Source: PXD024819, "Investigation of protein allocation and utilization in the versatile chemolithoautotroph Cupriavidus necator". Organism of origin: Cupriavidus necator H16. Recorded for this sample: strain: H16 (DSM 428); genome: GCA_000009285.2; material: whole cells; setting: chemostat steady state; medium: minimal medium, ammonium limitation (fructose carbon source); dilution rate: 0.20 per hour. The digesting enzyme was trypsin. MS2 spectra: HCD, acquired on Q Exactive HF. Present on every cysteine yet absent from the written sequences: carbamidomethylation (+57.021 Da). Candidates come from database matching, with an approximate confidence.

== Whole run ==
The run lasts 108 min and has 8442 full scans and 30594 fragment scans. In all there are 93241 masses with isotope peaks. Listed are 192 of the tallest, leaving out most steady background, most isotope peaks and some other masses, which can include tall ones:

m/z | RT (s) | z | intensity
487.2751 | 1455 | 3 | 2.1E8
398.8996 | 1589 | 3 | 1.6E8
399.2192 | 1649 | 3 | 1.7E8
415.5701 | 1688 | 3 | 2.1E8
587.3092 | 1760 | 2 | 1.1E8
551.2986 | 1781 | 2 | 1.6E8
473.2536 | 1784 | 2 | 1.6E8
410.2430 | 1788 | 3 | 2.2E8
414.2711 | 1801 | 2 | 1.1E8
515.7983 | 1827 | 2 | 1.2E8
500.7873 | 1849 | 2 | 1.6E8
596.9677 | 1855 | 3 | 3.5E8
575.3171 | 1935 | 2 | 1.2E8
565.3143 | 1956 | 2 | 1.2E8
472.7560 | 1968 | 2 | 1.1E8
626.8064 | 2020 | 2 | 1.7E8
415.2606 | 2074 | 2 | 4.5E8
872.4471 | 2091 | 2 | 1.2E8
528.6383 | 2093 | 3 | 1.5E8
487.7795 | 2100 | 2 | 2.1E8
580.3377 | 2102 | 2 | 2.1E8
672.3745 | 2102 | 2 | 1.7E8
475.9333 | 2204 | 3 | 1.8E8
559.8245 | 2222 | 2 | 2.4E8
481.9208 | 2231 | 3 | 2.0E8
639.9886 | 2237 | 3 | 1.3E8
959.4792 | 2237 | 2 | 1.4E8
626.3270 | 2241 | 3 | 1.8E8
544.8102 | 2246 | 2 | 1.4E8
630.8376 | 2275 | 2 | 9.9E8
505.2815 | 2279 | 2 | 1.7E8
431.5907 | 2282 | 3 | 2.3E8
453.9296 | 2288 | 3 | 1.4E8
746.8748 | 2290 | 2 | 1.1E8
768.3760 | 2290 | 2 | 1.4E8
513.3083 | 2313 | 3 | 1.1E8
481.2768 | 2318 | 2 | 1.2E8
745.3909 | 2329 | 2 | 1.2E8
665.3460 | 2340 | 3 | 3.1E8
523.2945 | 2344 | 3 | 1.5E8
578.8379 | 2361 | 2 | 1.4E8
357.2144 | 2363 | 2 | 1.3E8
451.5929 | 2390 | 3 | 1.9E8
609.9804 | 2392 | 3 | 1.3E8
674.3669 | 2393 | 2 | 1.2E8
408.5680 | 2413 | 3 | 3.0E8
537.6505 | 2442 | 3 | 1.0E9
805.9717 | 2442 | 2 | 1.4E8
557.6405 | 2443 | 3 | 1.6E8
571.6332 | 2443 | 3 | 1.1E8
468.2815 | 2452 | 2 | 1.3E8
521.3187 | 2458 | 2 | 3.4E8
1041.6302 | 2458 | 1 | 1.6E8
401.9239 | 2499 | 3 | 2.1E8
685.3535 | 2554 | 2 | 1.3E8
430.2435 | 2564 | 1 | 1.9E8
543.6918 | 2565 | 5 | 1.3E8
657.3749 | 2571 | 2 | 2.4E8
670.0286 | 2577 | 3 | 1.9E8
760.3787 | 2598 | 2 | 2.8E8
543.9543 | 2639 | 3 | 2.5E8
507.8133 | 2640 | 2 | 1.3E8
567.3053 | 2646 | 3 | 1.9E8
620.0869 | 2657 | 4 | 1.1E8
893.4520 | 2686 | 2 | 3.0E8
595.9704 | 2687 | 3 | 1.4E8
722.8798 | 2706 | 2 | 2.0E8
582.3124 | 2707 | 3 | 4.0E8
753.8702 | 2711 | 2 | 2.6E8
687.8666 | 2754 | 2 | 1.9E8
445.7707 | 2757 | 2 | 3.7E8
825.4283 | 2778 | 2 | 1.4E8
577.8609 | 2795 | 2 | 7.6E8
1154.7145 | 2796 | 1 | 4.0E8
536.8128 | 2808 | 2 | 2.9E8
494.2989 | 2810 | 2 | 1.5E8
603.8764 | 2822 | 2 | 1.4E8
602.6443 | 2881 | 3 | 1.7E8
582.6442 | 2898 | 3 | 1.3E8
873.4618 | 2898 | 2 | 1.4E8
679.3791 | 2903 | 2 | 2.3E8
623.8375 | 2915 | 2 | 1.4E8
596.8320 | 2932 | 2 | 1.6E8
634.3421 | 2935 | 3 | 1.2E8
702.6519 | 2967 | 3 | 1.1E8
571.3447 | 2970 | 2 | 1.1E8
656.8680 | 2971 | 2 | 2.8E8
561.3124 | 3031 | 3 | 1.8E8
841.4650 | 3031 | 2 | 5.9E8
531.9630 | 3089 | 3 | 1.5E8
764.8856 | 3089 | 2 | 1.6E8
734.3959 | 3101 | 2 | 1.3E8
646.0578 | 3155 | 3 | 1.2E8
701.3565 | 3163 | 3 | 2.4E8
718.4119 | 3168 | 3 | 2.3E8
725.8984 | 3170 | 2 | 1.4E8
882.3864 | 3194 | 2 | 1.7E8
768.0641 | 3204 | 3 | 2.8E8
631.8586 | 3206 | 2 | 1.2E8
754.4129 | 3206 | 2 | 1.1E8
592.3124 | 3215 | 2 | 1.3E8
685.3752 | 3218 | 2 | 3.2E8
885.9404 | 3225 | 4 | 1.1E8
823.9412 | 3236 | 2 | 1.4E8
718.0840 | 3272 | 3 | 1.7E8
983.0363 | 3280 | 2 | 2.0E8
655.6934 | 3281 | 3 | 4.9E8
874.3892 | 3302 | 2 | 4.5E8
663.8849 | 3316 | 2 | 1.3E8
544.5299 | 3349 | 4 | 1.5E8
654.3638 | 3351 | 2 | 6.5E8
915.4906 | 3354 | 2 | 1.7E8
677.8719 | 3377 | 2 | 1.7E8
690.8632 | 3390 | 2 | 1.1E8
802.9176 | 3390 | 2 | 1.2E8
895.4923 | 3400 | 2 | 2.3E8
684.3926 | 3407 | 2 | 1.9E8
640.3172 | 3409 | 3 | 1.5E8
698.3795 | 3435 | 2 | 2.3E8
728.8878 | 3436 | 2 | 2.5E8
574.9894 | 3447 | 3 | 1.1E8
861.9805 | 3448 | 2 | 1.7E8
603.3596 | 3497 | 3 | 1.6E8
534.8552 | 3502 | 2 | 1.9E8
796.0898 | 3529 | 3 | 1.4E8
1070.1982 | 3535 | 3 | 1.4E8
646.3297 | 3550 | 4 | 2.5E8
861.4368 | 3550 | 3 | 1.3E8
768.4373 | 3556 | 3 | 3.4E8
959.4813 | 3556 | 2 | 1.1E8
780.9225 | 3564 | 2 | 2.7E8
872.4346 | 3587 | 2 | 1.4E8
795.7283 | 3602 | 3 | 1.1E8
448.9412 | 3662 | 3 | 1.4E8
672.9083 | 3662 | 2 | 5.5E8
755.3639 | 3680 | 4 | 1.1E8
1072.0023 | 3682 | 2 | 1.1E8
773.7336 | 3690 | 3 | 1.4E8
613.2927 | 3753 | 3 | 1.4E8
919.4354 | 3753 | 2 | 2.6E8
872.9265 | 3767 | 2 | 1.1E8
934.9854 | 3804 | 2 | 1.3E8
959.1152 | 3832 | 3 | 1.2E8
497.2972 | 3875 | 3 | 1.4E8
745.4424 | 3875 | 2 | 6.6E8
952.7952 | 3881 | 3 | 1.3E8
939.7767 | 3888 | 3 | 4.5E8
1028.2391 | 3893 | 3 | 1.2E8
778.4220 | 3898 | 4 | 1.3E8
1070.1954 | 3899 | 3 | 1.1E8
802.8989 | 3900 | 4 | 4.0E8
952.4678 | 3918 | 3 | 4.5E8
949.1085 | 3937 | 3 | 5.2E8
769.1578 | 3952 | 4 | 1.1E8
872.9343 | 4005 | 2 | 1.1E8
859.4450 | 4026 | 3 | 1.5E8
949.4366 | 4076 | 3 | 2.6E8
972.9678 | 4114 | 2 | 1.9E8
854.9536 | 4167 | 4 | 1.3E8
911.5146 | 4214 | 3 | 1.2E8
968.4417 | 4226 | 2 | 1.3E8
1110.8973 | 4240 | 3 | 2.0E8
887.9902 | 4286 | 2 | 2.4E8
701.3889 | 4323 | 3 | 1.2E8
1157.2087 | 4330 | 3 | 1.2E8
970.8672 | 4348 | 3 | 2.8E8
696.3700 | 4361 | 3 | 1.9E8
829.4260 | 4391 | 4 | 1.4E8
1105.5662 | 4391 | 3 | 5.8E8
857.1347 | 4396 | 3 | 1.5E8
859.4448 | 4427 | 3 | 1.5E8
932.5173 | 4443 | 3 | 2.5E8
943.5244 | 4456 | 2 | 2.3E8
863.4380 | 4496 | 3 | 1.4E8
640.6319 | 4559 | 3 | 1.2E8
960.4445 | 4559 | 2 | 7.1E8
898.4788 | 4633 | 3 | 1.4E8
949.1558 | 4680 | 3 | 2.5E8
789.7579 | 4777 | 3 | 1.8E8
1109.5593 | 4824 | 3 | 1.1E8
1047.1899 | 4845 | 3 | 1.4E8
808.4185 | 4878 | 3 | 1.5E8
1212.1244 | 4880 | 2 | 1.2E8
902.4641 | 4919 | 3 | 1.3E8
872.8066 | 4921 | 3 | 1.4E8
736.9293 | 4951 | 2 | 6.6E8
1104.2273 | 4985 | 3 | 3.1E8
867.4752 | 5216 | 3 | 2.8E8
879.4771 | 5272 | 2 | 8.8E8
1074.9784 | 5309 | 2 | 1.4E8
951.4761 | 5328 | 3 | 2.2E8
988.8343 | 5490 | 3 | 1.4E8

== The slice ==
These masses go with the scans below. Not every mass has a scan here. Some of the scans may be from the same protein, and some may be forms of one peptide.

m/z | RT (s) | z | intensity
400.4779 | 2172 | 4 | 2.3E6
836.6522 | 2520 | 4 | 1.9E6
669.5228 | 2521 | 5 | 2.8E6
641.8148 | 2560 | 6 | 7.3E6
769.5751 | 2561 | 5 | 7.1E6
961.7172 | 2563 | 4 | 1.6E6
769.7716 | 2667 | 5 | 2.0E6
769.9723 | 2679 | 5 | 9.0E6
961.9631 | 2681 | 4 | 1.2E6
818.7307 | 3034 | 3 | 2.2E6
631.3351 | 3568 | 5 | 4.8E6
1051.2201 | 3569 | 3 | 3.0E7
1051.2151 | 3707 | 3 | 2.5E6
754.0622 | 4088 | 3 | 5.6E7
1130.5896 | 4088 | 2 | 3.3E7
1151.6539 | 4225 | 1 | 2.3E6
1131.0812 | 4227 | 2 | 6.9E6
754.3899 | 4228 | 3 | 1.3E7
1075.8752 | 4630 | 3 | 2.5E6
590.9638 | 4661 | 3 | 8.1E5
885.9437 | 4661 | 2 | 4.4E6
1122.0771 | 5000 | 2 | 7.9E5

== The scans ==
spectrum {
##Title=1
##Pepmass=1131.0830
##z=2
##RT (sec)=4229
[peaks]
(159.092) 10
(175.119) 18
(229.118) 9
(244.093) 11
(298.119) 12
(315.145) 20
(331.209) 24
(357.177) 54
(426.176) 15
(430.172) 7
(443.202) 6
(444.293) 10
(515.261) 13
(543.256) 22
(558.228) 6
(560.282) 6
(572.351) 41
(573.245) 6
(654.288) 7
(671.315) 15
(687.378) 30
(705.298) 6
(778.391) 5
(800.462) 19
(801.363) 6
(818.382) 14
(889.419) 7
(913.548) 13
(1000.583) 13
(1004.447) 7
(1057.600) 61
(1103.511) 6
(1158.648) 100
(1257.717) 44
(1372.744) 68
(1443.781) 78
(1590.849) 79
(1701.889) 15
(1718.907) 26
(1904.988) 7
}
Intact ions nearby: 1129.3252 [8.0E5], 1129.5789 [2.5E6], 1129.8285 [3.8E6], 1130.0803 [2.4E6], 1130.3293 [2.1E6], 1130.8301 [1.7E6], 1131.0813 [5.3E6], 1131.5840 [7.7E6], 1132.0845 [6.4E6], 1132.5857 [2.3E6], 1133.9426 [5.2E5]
Matched peaks:
* 159.092 = imm(W)
* 175.119 = y1+
* 229.118 = b2+
* 244.093 = int(DQ)
* 315.145 = int(QW)
* 331.209 = y3+
* 357.177 = b3+
* 430.172 = int(DQW)
* 443.202 = int(QWQ)
* 444.293 = y4+
* 515.261 = a4+
* 543.256 = b4+
* 558.228 = int(DQWQ)
* 572.351 = y5+
* 654.288 = b5-NH3+
* 671.315 = b5+
* 687.378 = y6+
* 800.462 = y7+
* 801.363 = b6-NH3+
* 818.382 = b6+
* 889.419 = b7+
* 913.548 = y8+
* 1000.583 = y9+
* 1004.447 = b8+
* 1057.600 = y10+
* 1103.511 = b9+
* 1158.648 = y11+
* 1257.717 = y12+
* 1372.744 = y13+
* 1443.781 = y14+
* 1590.849 = y15+
* 1701.889 = y16-NH3+
* 1718.907 = y16+
* 1904.988 = y17+
Best candidate: LDQWQFADVTGSLIDQLGVR
P(correct): 99%
Source protein: Alkyl hydroperoxide reductase C (H16_A1460, Q0KBM6) (or a close relative)

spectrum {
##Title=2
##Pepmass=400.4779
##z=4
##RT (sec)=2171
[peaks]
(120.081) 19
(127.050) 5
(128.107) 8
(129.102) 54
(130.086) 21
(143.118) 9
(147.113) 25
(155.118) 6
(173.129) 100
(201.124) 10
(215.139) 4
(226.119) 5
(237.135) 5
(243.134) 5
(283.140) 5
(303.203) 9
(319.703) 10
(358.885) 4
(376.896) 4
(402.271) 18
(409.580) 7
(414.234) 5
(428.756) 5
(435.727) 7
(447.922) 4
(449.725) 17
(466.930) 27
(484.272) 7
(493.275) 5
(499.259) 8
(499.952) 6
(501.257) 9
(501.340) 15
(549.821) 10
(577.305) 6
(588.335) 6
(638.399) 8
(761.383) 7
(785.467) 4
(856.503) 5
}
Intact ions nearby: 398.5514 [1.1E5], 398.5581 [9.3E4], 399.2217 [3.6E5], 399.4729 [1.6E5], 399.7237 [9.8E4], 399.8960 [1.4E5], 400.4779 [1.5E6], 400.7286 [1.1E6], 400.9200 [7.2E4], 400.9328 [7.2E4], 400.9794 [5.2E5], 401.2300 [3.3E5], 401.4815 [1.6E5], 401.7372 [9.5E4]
Matched peaks:
* 120.081 = imm(F)
* 129.102 = y1-H2O+
* 130.086 = y1-NH3+
* 147.113 = y1+
* 173.129 = a2+
* 201.124 = b2+
* 215.139 = int(LE-CO)
* 237.135 = int(HV)
* 243.134 = int(LE)
* 303.203 = y3+
* 319.703 = y6++
* 402.271 = y4+
* 409.580 = y11+++
* 414.234 = int(GDKL)
* 428.756 = y8++
* 447.922 = y12+++
* 466.930 = y13+++
* 484.272 = y9-H2O++
* 493.275 = y9++
* 499.952 = y14+++
* 501.340 = y5+
* 549.821 = y10++
* 638.399 = y6+
* 785.467 = y7+
* 856.503 = y8+
Best candidate: TVGDKLEAFHVVGVK
P(correct): 99%
Source protein: Alkyl hydroperoxide reductase C (H16_A1460, Q0KBM6)

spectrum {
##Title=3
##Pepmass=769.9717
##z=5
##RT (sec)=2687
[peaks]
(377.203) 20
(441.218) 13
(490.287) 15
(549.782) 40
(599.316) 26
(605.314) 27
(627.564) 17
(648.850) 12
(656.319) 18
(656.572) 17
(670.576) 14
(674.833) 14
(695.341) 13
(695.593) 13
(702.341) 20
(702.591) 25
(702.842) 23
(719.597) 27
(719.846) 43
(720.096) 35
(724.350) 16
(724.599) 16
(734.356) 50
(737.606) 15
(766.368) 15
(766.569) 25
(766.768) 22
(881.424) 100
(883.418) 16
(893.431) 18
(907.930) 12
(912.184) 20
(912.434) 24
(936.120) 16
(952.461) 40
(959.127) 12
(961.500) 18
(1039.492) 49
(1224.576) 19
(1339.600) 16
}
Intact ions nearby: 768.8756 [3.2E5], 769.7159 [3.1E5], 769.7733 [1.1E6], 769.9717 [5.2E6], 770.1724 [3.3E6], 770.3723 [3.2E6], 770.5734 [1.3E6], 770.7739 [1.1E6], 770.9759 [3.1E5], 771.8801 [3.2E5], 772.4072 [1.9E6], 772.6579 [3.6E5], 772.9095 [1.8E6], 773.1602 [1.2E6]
Matched peaks:
* 377.203 = y3+
* 441.218 = y7++
* 490.287 = y4+
* 549.782 = b10++
* 599.316 = b11++
* 605.314 = y5+
* 648.850 = b12++
* 734.356 = y6+
* 881.424 = y7+
* 952.461 = y8+
* 961.500 = b9+
* 1039.492 = y9+
* 1224.576 = y11+
* 1339.600 = y12+
Best candidate: TVGDKLEAFHVVGVKPGFNNHEEN[Deamidated]GQSAFEDITEK selected as M+2
P(correct): 85%
Source protein: Alkyl hydroperoxide reductase C (H16_A1460, Q0KBM6)

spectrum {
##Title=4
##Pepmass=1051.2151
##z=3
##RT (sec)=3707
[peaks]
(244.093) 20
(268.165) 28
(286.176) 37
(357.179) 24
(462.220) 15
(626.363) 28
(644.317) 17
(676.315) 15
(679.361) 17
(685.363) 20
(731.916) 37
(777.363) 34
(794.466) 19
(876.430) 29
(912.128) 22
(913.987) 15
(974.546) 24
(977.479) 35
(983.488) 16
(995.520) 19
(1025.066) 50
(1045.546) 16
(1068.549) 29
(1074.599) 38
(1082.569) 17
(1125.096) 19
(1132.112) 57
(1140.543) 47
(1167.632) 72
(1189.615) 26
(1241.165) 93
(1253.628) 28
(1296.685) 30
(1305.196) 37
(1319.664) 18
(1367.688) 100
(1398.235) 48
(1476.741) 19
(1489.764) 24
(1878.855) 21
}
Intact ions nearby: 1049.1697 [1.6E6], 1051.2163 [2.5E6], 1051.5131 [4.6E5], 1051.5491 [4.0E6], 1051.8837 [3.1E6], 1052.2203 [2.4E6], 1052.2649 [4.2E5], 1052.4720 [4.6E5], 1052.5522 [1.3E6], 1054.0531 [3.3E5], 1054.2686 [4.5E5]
Matched peaks:
* 244.093 = int(N[Deamidated]Q)
* 357.179 = b3+
* 731.916 = y14++
* 794.466 = y8+
* 974.546 = y19++
* 1025.066 = y20++
* 1045.546 = p-NH3+++
* 1074.599 = y21++
* 1132.112 = y22++
* 1167.632 = y23++
* 1241.165 = y24++
* 1296.685 = y25-NH3++
* 1305.196 = y25++
* 1398.235 = y26++
Best candidate: LN[Deamidated]QWQFADVTGSLIDQLGVRDHAAGVALR
P(correct): 85%
Source protein: Alkyl hydroperoxide reductase C (H16_A1460, Q0KBM6)

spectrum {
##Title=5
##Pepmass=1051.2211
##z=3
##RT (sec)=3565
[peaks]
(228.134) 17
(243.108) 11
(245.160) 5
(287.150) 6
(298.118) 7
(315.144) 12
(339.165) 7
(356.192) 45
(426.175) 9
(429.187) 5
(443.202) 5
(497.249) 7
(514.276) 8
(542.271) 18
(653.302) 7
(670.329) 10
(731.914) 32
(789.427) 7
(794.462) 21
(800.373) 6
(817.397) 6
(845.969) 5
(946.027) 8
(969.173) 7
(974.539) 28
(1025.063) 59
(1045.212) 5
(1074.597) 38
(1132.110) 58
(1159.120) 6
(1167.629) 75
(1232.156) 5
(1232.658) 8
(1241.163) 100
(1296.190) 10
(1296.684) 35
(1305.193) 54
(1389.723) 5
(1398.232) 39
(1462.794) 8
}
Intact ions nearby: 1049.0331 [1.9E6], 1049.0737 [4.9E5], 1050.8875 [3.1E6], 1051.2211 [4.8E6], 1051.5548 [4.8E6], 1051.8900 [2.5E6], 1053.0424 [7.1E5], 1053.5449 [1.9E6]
Matched peaks:
* 228.134 = b2+
* 243.108 = int(NQ)
* 287.150 = int(QW-CO)
* 315.144 = int(QW)
* 339.165 = b3-NH3+
* 356.192 = b3+
* 429.187 = int(NQW)
* 443.202 = int(QWQ)
* 514.276 = a4+
* 542.271 = b4+
* 653.302 = b5-NH3+
* 670.329 = b5+
* 731.914 = y14++
* 789.427 = y15++
* 794.462 = y8+
* 800.373 = b6-NH3+
* 817.397 = b6+
* 845.969 = y16++
* 946.027 = y18++
* 974.539 = y19++
* 1025.063 = y20++
* 1045.212 = p-NH3+++
* 1074.597 = y21++
* 1132.110 = y22++
* 1159.120 = y23-NH3++
* 1167.629 = y23++
* 1232.156 = y24-H2O++
* 1232.658 = y24-NH3++
* 1241.163 = y24++
* 1296.190 = y25-H2O++
* 1296.684 = y25-NH3++
* 1305.193 = y25++
* 1389.723 = y26-NH3++
* 1398.232 = y26++
Best candidate: LNQWQFADVTGSLIDQLGVRDHAAGVALR selected as M+1
P(correct): 99%
Source protein: Alkyl hydroperoxide reductase C (H16_A1460, Q0KBM6)

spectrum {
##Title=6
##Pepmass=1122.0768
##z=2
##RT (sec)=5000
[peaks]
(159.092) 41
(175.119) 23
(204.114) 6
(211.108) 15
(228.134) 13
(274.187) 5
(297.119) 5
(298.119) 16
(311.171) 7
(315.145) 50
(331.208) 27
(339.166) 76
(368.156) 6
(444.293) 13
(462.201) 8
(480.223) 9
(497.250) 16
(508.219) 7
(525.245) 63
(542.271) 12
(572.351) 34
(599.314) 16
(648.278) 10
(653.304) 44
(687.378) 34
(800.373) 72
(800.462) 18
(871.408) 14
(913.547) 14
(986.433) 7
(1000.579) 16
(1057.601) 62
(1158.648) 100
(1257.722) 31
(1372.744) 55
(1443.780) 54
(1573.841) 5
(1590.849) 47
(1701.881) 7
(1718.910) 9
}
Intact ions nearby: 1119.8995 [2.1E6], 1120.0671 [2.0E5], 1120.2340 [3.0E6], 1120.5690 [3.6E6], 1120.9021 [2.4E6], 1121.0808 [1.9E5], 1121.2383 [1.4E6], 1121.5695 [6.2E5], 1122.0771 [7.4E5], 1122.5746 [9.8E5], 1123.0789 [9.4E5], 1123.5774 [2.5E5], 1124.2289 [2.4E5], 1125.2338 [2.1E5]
Matched peaks:
* 159.092 = imm(W)
* 175.119 = y1+
* 211.108 = b2-NH3+
* 228.134 = b2+
* 274.187 = y2+
* 298.119 = int(Q[Ammonia-loss]W)
* 311.171 = a3+
* 315.145 = int(WQ)
* 331.208 = y3+
* 339.166 = b3+
* 444.293 = y4+
* 462.201 = int(QFAD)
* 497.250 = a4+
* 508.219 = b4-NH3+
* 525.245 = b4+
* 572.351 = y5+
* 653.304 = b5+
* 687.378 = y6+
* 800.373 = b6+
* 800.462 = y7+
* 871.408 = b7+
* 913.547 = y8+
* 986.433 = b8+
* 1000.579 = y9+
* 1057.601 = y10+
* 1158.648 = y11+
* 1257.722 = y12+
* 1372.744 = y13+
* 1443.780 = y14+
* 1590.849 = y15+
* 1701.881 = y16-NH3+
* 1718.910 = y16+
Best candidate: LNQ[Ammonia-loss]WQFADVTGSLIDQLGVR
P(correct): 65%
Not ruled out: LN[Ammonia-loss]QWQFADVTGSLIDQLGVR, 10%
Too few site-determining ions to place the modification firmly.
Source protein: Alkyl hydroperoxide reductase C (H16_A1460, Q0KBM6), if the peptide is right

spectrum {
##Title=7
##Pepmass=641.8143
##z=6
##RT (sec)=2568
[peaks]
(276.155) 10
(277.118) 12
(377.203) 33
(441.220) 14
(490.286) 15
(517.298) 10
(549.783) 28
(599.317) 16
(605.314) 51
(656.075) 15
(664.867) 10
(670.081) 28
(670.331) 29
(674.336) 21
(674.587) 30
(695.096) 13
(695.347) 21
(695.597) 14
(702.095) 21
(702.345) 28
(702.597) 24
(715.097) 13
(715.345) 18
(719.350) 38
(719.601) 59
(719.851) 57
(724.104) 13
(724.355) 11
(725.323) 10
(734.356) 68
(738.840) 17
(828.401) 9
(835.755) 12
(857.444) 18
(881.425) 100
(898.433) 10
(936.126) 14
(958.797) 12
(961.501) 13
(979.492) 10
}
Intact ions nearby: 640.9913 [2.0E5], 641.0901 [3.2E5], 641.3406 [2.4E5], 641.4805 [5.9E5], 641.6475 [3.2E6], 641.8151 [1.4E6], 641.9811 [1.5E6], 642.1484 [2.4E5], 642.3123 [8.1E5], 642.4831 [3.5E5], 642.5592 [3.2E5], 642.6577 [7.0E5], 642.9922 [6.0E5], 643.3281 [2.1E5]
Matched peaks:
* 276.155 = y2+
* 377.203 = y3+
* 441.220 = y7++
* 490.286 = y4+
* 549.783 = b10++
* 599.317 = b11++
* 605.314 = y5+
* 734.356 = y6+
* 835.755 = b23+++
* 881.425 = y7+
* 961.501 = b9+
Best candidate: TVGDKLEAFHVVGVKPGFNNHEEN[Deamidated]GQSAFEDITEK selected as M+2
P(correct): 60%
Not ruled out: TVGDKLEAFHVVGVKPGFNN[Deamidated]HEENGQSAFEDITEK selected as M+2, 15%; TVGDKLEAFHVVGVKPGFN[Deamidated]NHEENGQSAFEDITEK selected as M+2, 15%
Source protein: Alkyl hydroperoxide reductase C (H16_A1460, Q0KBM6)

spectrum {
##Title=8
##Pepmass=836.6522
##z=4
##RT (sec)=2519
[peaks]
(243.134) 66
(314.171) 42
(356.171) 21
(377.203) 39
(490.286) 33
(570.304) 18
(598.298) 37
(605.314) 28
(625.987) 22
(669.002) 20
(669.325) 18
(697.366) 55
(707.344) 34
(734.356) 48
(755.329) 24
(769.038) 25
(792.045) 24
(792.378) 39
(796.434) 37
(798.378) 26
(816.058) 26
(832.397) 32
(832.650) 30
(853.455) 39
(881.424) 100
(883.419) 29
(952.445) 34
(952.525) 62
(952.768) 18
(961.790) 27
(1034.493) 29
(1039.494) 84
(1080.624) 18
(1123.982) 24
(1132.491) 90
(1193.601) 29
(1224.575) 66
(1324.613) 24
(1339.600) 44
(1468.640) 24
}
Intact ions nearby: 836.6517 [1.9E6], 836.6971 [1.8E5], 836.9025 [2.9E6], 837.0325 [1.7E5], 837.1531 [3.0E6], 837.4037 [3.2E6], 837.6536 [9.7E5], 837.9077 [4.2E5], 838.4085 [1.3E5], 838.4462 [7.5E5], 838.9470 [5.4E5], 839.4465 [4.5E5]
Matched peaks:
* 243.134 = b2+
* 314.171 = b3+
* 356.171 = int(AFH)
* 377.203 = y3+
* 490.286 = y4+
* 570.304 = a5+
* 598.298 = b5+
* 605.314 = y5+
* 625.987 = b17+++
* 669.002 = b18+++
* 697.366 = b6+
* 707.344 = b19+++
* 734.356 = y6+
* 755.329 = y20+++
* 769.038 = b21+++
* 796.434 = b7+
* 832.397 = p-NH3++++
* 832.650 = p-NH3++++ 13C
* 853.455 = b8+
* 881.424 = y7+
* 952.525 = b9+
* 961.790 = y26+++
* 1034.493 = y28+++
* 1039.494 = y9+
* 1080.624 = b10+
* 1123.982 = y20-NH3++
* 1132.491 = y20++
* 1224.575 = y11+
* 1339.600 = y12+
* 1468.640 = y13+
Best candidate: LEAFHVVGVKPGFNNHEEN[Deamidated]GQSAFEDITEK
P(correct): 98%
Source protein: Alkyl hydroperoxide reductase C (H16_A1460, Q0KBM6)

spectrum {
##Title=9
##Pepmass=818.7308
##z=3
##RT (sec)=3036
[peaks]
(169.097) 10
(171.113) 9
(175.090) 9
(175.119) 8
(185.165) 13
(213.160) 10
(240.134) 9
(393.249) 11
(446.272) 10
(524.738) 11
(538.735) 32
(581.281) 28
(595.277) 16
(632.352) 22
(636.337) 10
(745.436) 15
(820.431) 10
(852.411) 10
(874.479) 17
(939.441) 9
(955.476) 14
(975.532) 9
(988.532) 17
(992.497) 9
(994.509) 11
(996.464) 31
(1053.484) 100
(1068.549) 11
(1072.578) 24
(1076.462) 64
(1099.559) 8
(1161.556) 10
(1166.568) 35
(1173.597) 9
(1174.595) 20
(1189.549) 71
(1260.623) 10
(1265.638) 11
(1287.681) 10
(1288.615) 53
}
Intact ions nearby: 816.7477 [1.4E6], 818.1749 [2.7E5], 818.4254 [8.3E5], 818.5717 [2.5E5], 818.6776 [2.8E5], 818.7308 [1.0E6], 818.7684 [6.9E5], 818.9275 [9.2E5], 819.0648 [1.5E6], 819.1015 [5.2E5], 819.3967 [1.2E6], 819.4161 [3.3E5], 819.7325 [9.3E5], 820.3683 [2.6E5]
Matched peaks:
* 171.113 = int(LG)
* 185.165 = int(IV-CO)
* 213.160 = int(IV)
* 393.249 = y3+
* 538.735 = b10++
* 595.277 = b11++
* 636.337 = y5+
* 852.411 = y7+
* 939.441 = y8+
* 996.464 = y9+
* 1053.484 = y10+
* 1076.462 = b10+
* 1161.556 = a11+
* 1166.568 = y11+
* 1189.549 = b11+
* 1260.623 = a12+
* 1265.638 = y12+
* 1288.615 = b12+
Best candidate: LN[Deamidated]GDFADRDAIVLGGSTDNEFVK
P(correct): 85%
Source protein: Alkyl hydroperoxide reductase C (H16_A1460, Q0KBM6)

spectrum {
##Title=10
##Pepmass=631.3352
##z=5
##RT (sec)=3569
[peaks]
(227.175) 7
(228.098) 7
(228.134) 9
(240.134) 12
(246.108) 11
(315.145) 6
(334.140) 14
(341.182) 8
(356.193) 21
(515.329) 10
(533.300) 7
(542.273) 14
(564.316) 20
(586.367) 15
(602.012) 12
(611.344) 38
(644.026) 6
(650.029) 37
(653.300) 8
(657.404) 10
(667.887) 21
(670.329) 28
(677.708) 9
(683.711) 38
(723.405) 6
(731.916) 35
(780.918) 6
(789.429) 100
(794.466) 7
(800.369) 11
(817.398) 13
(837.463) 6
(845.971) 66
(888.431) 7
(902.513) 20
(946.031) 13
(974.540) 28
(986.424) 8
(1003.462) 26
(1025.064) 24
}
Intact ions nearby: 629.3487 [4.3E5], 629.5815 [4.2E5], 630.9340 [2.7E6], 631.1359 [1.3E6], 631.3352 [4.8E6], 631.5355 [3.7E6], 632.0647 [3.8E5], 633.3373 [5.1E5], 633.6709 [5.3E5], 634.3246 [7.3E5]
Matched peaks:
* 227.175 = int(LI)
* 228.098 = int(TGS-H2O)
* 228.134 = b2+
* 246.108 = int(TGS)
* 315.145 = int(QW)
* 334.140 = int(FAD)
* 356.193 = b3+
* 515.329 = y5+
* 533.300 = y10++
* 542.273 = b4+
* 564.316 = y16+++
* 586.367 = y6+
* 602.012 = y17+++
* 611.344 = y12++
* 650.029 = y19+++
* 653.300 = b5-NH3+
* 657.404 = y7+
* 667.887 = y13++
* 670.329 = b5+
* 683.711 = y20+++
* 723.405 = y14-NH3++
* 731.916 = y14++
* 780.918 = y15-NH3++
* 789.429 = y15++
* 794.466 = y8+
* 800.369 = b6-NH3+
* 817.398 = b6+
* 837.463 = y16-NH3++
* 845.971 = y16++
* 888.431 = b7+
* 902.513 = y17++
* 946.031 = y18++
* 974.540 = y19++
* 1003.462 = b8+
* 1025.064 = y20++
Best candidate: LNQWQFADVTGSLIDQLGVRDHAAGVALR selected as M+2
P(correct): 99%
Source protein: Alkyl hydroperoxide reductase C (H16_A1460, Q0KBM6)

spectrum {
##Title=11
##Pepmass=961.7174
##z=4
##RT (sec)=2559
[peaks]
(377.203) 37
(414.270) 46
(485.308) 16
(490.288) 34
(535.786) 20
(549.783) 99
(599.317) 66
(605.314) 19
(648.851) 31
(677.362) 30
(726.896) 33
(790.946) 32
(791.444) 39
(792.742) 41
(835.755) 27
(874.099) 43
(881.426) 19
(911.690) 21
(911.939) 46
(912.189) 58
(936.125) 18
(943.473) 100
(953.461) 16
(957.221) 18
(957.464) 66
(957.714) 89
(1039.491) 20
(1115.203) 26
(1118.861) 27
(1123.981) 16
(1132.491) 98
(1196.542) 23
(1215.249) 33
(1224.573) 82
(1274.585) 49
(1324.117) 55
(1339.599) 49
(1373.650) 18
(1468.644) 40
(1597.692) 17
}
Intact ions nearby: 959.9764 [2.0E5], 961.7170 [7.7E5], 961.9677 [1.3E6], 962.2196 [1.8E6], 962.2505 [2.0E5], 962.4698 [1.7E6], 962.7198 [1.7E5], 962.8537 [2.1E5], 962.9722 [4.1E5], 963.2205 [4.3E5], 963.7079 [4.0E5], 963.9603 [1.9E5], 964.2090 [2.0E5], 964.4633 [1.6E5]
Compared with scan 8, the neutral mass is about 500.26 Da heavier. Recurring here: that scan's y4+, y5+, y7+, y9+, y11+, y12+, y13+ and y20++. Shifted by that mass, divided by the ion's charge: that scan's b17+++ to 792.742 (b22+++ here), b18+++ to 835.755 (b23+++ here), b19+++ to 874.099 (b24+++ here).
Matched peaks:
* 377.203 = y3+
* 490.288 = y4+
* 549.783 = b10++
* 599.317 = b11++
* 605.314 = y5+
* 648.851 = b12++
* 677.362 = b13++
* 726.896 = b14++
* 790.946 = b15++
* 791.444 = b15++ 13C
* 792.742 = b22+++
* 835.755 = b23+++
* 874.099 = b24+++
* 881.426 = y7+
* 911.690 = y33++++
* 911.939 = y33++++ 13C
* 912.189 = y33++++ 13C2
* 957.221 = p-H2O++++
* 957.464 = p-NH3++++
* 957.714 = p-NH3++++ 13C
* 1039.491 = y9+
* 1115.203 = y30+++
* 1118.861 = b31+++
* 1123.981 = y20-NH3++
* 1132.491 = y20++
* 1196.542 = y21++
* 1215.249 = y33+++
* 1224.573 = y11+
* 1274.585 = y23++
* 1324.117 = y24++
* 1339.599 = y12+
* 1373.650 = y25++
* 1468.644 = y13+
* 1597.692 = y14+
Best candidate: TVGDKLEAFHVVGVKPGFNNHEEN[Deamidated]GQSAFEDITEK
P(correct): 98%
Source protein: Alkyl hydroperoxide reductase C (H16_A1460, Q0KBM6)

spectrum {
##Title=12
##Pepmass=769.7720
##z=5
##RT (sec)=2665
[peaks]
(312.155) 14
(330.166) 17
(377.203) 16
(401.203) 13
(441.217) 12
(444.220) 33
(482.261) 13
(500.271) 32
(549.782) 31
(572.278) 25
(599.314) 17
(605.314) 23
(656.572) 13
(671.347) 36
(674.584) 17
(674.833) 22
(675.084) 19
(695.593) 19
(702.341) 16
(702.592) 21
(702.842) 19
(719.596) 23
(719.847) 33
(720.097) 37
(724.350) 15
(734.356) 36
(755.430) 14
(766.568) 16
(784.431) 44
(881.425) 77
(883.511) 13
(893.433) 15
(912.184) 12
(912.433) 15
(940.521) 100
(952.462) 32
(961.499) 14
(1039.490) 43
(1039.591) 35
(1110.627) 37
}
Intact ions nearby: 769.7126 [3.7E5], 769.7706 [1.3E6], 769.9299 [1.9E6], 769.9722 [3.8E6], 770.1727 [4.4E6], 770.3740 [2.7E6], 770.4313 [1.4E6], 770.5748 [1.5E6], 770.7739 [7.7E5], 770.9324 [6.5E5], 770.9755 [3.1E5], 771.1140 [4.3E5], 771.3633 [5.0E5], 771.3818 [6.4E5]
Matched peaks:
* 312.155 = int(DIT-H2O)
* 330.166 = int(DIT)
* 377.203 = y3+
* 441.217 = y7++
* 549.782 = b10++
* 599.314 = b11++
* 605.314 = y5+
* 734.356 = y6+
* 881.425 = y7+
* 893.433 = b25+++
* 952.462 = y8+
* 961.499 = b9+
* 1039.490 = y9+
Best candidate: TVGDKLEAFHVVGVKPGFNN[Deamidated]HEEN[Deamidated]GQSAFEDITEK
P(correct): 35%
Not ruled out: TVGDKLEAFHVVGVKPGFN[Deamidated]NHEEN[Deamidated]GQSAFEDITEK, 35%; TVGDKLEAFHVVGVKPGFN[Deamidated]N[Deamidated]HEENGQSAFEDITEK, 10%
Too few site-determining ions to place the modification firmly.
Source protein: Alkyl hydroperoxide reductase C (H16_A1460, Q0KBM6), if the peptide is right

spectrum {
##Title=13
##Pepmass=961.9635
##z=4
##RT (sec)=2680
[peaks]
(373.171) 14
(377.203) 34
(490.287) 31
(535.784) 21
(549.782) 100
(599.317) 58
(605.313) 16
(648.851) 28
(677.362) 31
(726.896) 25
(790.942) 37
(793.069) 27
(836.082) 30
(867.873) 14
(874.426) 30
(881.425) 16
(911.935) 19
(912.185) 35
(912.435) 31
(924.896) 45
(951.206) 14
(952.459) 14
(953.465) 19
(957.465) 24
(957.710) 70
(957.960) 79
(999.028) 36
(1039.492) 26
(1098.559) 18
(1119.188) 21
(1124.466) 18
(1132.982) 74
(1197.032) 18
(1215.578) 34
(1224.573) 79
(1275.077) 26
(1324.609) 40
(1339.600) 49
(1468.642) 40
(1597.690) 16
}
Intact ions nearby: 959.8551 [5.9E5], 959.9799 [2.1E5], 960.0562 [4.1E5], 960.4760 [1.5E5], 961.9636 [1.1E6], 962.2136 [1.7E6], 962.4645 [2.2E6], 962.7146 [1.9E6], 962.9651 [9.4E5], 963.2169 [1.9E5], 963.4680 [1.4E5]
Against scan 11, this peptide measures about 0.98 Da heavier. Shared peaks include that scan's y4+, y5+, y7+, y9+, y11+, y12+, y13+ and y14+. Moved by the same mass, divided by the ion's charge: that scan's b22+++ to 793.069, b23+++ to 836.082, b24+++ to 874.426, b31+++ to 1119.188, y20++ to 1132.982.
Matched peaks:
* 373.171 = b4+
* 377.203 = y3+
* 490.287 = y4+
* 549.782 = b10++
* 599.317 = b11++
* 605.313 = y5+
* 648.851 = b12++
* 677.362 = b13++
* 726.896 = b14++
* 790.942 = b15++
* 793.069 = b22+++
* 836.082 = b23+++
* 867.873 = y15++
* 874.426 = b24+++
* 881.425 = y7+
* 911.935 = y33++++
* 912.185 = y33++++ 13C
* 912.435 = y33++++ 13C2
* 924.896 = y16++
* 952.459 = y8+
* 957.465 = p-H2O++++
* 957.710 = p-NH3++++
* 957.960 = p-NH3++++ 13C
* 999.028 = b19++
* 1039.492 = y9+
* 1098.559 = b10+
* 1119.188 = b31+++
* 1124.466 = y20-NH3++
* 1132.982 = y20++
* 1197.032 = y21++
* 1215.578 = y33+++
* 1224.573 = y11+
* 1275.077 = y23++
* 1324.609 = y24++
* 1339.600 = y12+
* 1468.642 = y13+
* 1597.690 = y14+
Best candidate: TVGDKLEAFHVVGVKPGFN[Deamidated]NHEEN[Deamidated]GQSAFEDITEK
P(correct): 90%
Source protein: Alkyl hydroperoxide reductase C (H16_A1460, Q0KBM6)

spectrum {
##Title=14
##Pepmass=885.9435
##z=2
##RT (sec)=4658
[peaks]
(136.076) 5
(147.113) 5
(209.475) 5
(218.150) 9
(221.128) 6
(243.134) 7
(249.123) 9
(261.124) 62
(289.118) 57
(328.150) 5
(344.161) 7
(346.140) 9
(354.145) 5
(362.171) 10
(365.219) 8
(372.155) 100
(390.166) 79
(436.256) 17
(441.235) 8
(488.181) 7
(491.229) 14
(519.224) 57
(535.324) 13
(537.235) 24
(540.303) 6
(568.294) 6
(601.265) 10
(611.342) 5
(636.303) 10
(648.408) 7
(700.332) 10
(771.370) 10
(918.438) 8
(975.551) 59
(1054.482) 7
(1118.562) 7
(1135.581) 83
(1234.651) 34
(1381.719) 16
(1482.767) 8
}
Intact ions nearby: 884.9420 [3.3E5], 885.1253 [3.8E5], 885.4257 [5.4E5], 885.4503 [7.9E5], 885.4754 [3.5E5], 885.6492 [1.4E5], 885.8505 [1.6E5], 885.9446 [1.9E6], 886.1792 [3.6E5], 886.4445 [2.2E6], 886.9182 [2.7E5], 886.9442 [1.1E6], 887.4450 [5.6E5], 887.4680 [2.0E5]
Matched peaks:
* 147.113 = y1+
* 218.150 = y2+
* 221.128 = int(FT-CO)
* 243.134 = int(EI)
* 249.123 = int(FT)
* 261.124 = a2+
* 289.118 = b2+
* 328.150 = int(PTE)
* 362.171 = a3+
* 365.219 = y3+
* 372.155 = b3-H2O+
* 390.166 = b3+
* 436.256 = y4+
* 441.235 = int(PTEI)
* 488.181 = int(CPTE)
* 519.224 = b4-H2O+
* 535.324 = y5+
* 537.235 = b4+
* 540.303 = int(PTEIV)
* 568.294 = y10++
* 611.342 = int(PTEIVA)
* 636.303 = b5+
* 648.408 = y6+
* 975.551 = y9+
* 1118.562 = y10-NH3+
* 1135.581 = y10+
* 1234.651 = y11+
* 1381.719 = y12+
* 1482.767 = y13+
Best candidate: [Delta:H(2)C(2)]-DFTFVCPTEIVAFAK
P(correct): 85%
Source protein: Alkyl hydroperoxide reductase C (H16_A1460, Q0KBM6)

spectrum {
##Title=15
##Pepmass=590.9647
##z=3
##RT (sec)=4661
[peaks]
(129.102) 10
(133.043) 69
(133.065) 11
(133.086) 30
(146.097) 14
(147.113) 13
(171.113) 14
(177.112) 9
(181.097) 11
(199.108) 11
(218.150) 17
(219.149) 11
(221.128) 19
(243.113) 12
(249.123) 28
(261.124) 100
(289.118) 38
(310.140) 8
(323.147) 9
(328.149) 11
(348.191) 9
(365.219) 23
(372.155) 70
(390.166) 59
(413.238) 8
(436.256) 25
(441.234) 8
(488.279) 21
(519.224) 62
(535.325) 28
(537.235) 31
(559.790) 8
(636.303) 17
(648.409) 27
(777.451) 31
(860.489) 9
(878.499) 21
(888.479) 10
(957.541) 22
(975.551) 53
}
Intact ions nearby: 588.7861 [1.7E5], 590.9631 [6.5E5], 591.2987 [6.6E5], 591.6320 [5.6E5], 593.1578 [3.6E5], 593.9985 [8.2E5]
Same neutral mass as scan 14, at another charge and at about the same time. Recurring here: scan 14's b5+, y1+, y2+, y3+, y4+, y5+, y6+ and y9+.
Matched peaks:
* 129.102 = y1-H2O+
* 133.043 = imm(C(cam))
* 147.113 = y1+
* 171.113 = int(VA)
* 181.097 = int(PT-H2O)
* 199.108 = int(PT)
* 218.150 = y2+
* 221.128 = int(FT-CO)
* 249.123 = int(FT)
* 261.124 = a2+
* 289.118 = b2+
* 310.140 = int(PTE-H2O)
* 328.149 = int(PTE)
* 348.191 = y3-NH3+
* 365.219 = y3+
* 372.155 = b3-H2O+
* 390.166 = b3+
* 413.238 = int(EIVA)
* 436.256 = y4+
* 441.234 = int(PTEI)
* 488.279 = y9++
* 519.224 = b4-H2O+
* 535.325 = y5+
* 537.235 = b4+
* 636.303 = b5+
* 648.409 = y6+
* 777.451 = y7+
* 860.489 = y8-H2O+
* 878.499 = y8+
* 957.541 = y9-H2O+
* 975.551 = y9+
Best candidate: [Delta:H(2)C(2)]-DFTFVCPTEIVAFAK
P(correct): 90%
Source protein: Alkyl hydroperoxide reductase C (H16_A1460, Q0KBM6)

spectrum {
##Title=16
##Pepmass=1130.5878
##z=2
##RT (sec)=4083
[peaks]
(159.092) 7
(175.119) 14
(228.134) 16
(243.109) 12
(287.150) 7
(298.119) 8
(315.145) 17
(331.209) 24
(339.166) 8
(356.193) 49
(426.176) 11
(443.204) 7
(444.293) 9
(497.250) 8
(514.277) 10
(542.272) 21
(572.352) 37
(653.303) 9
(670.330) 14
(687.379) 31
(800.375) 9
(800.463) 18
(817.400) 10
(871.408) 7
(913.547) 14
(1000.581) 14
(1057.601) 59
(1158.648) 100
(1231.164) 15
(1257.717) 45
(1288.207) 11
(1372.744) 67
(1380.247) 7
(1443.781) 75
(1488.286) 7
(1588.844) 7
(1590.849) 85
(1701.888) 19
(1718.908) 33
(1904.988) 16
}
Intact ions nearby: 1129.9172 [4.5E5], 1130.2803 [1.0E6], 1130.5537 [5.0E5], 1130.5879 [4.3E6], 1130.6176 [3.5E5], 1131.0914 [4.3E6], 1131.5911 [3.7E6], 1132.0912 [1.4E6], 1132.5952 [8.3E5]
Matched peaks:
* 159.092 = imm(W)
* 175.119 = y1+
* 228.134 = b2+
* 243.109 = int(NQ)
* 287.150 = int(QW-CO)
* 315.145 = int(QW)
* 331.209 = y3+
* 339.166 = b3-NH3+
* 356.193 = b3+
* 443.204 = int(QWQ)
* 444.293 = y4+
* 514.277 = a4+
* 542.272 = b4+
* 572.352 = y5+
* 653.303 = b5-NH3+
* 670.330 = b5+
* 687.379 = y6+
* 800.375 = b6-NH3+
* 800.463 = y7+
* 817.400 = b6+
* 871.408 = b7-NH3+
* 913.547 = y8+
* 1000.581 = y9+
* 1057.601 = y10+
* 1158.648 = y11+
* 1257.717 = y12+
* 1372.744 = y13+
* 1443.781 = y14+
* 1590.849 = y15+
* 1701.888 = y16-NH3+
* 1718.908 = y16+
* 1904.988 = y17+
Best candidate: LNQWQFADVTGSLIDQLGVR
P(correct): 99%
Source protein: Alkyl hydroperoxide reductase C (H16_A1460, Q0KBM6)

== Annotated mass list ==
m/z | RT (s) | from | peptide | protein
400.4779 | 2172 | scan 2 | TVGDKLEAFHVVGVK | Alkyl hydroperoxide reductase C (Q0KBM6)
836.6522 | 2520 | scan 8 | LEAFHVVGVKPGFNNHEEN[Deamidated]GQSAFEDITEK | Alkyl hydroperoxide reductase C (Q0KBM6)
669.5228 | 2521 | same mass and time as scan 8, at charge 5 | LEAFHVVGVKPGFNNHEEN[Deamidated]GQSAFEDITEK | Alkyl hydroperoxide reductase C (Q0KBM6)
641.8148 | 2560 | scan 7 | TVGDKLEAFHVVGVKPGFNNHEEN[Deamidated]GQSAFEDITEK selected as M+2 (uncertain) | Alkyl hydroperoxide reductase C (Q0KBM6)
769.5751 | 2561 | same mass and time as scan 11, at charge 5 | TVGDKLEAFHVVGVKPGFNNHEEN[Deamidated]GQSAFEDITEK | Alkyl hydroperoxide reductase C (Q0KBM6)
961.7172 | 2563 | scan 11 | TVGDKLEAFHVVGVKPGFNNHEEN[Deamidated]GQSAFEDITEK | Alkyl hydroperoxide reductase C (Q0KBM6)
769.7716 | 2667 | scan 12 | TVGDKLEAFHVVGVKPGFNN[Deamidated]HEEN[Deamidated]GQSAFEDITEK (only a guess) | Alkyl hydroperoxide reductase C (Q0KBM6), if the peptide is right
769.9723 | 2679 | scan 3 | TVGDKLEAFHVVGVKPGFNNHEEN[Deamidated]GQSAFEDITEK selected as M+2 | Alkyl hydroperoxide reductase C (Q0KBM6)
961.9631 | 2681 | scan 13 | TVGDKLEAFHVVGVKPGFN[Deamidated]NHEEN[Deamidated]GQSAFEDITEK | Alkyl hydroperoxide reductase C (Q0KBM6)
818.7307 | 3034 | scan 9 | LN[Deamidated]GDFADRDAIVLGGSTDNEFVK | Alkyl hydroperoxide reductase C (Q0KBM6)
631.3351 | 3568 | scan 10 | LNQWQFADVTGSLIDQLGVRDHAAGVALR selected as M+2 | Alkyl hydroperoxide reductase C (Q0KBM6)
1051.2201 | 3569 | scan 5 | LNQWQFADVTGSLIDQLGVRDHAAGVALR selected as M+1 | Alkyl hydroperoxide reductase C (Q0KBM6)
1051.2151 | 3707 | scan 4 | LN[Deamidated]QWQFADVTGSLIDQLGVRDHAAGVALR | Alkyl hydroperoxide reductase C (Q0KBM6)
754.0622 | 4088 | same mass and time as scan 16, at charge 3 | LNQWQFADVTGSLIDQLGVR | Alkyl hydroperoxide reductase C (Q0KBM6)
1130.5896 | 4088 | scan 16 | LNQWQFADVTGSLIDQLGVR | Alkyl hydroperoxide reductase C (Q0KBM6)
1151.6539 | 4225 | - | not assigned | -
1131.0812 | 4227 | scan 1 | LDQWQFADVTGSLIDQLGVR | Alkyl hydroperoxide reductase C (Q0KBM6) (or a close relative)
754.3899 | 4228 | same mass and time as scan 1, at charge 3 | LDQWQFADVTGSLIDQLGVR | Alkyl hydroperoxide reductase C (Q0KBM6) (or a close relative)
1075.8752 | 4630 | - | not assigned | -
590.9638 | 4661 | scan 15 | [Delta:H(2)C(2)]-DFTFVCPTEIVAFAK | Alkyl hydroperoxide reductase C (Q0KBM6)
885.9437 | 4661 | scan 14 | [Delta:H(2)C(2)]-DFTFVCPTEIVAFAK | Alkyl hydroperoxide reductase C (Q0KBM6)
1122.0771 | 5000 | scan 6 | LNQ[Ammonia-loss]WQFADVTGSLIDQLGVR (uncertain) | Alkyl hydroperoxide reductase C (Q0KBM6), if the peptide is right

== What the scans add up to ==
- Scans 1, 2, 3, 4, 5, 7, 8, 9, 10, 11, 13, 14, 15 and 16: 8 peptides of Alkyl hydroperoxide reductase C (H16_A1460, Q0KBM6). These scans cover residues 3-37, 52-89 and 102-130 of its 182 residues. 1 of the peptides could also come from a close relative. Scans 6 and 12 may belong here too.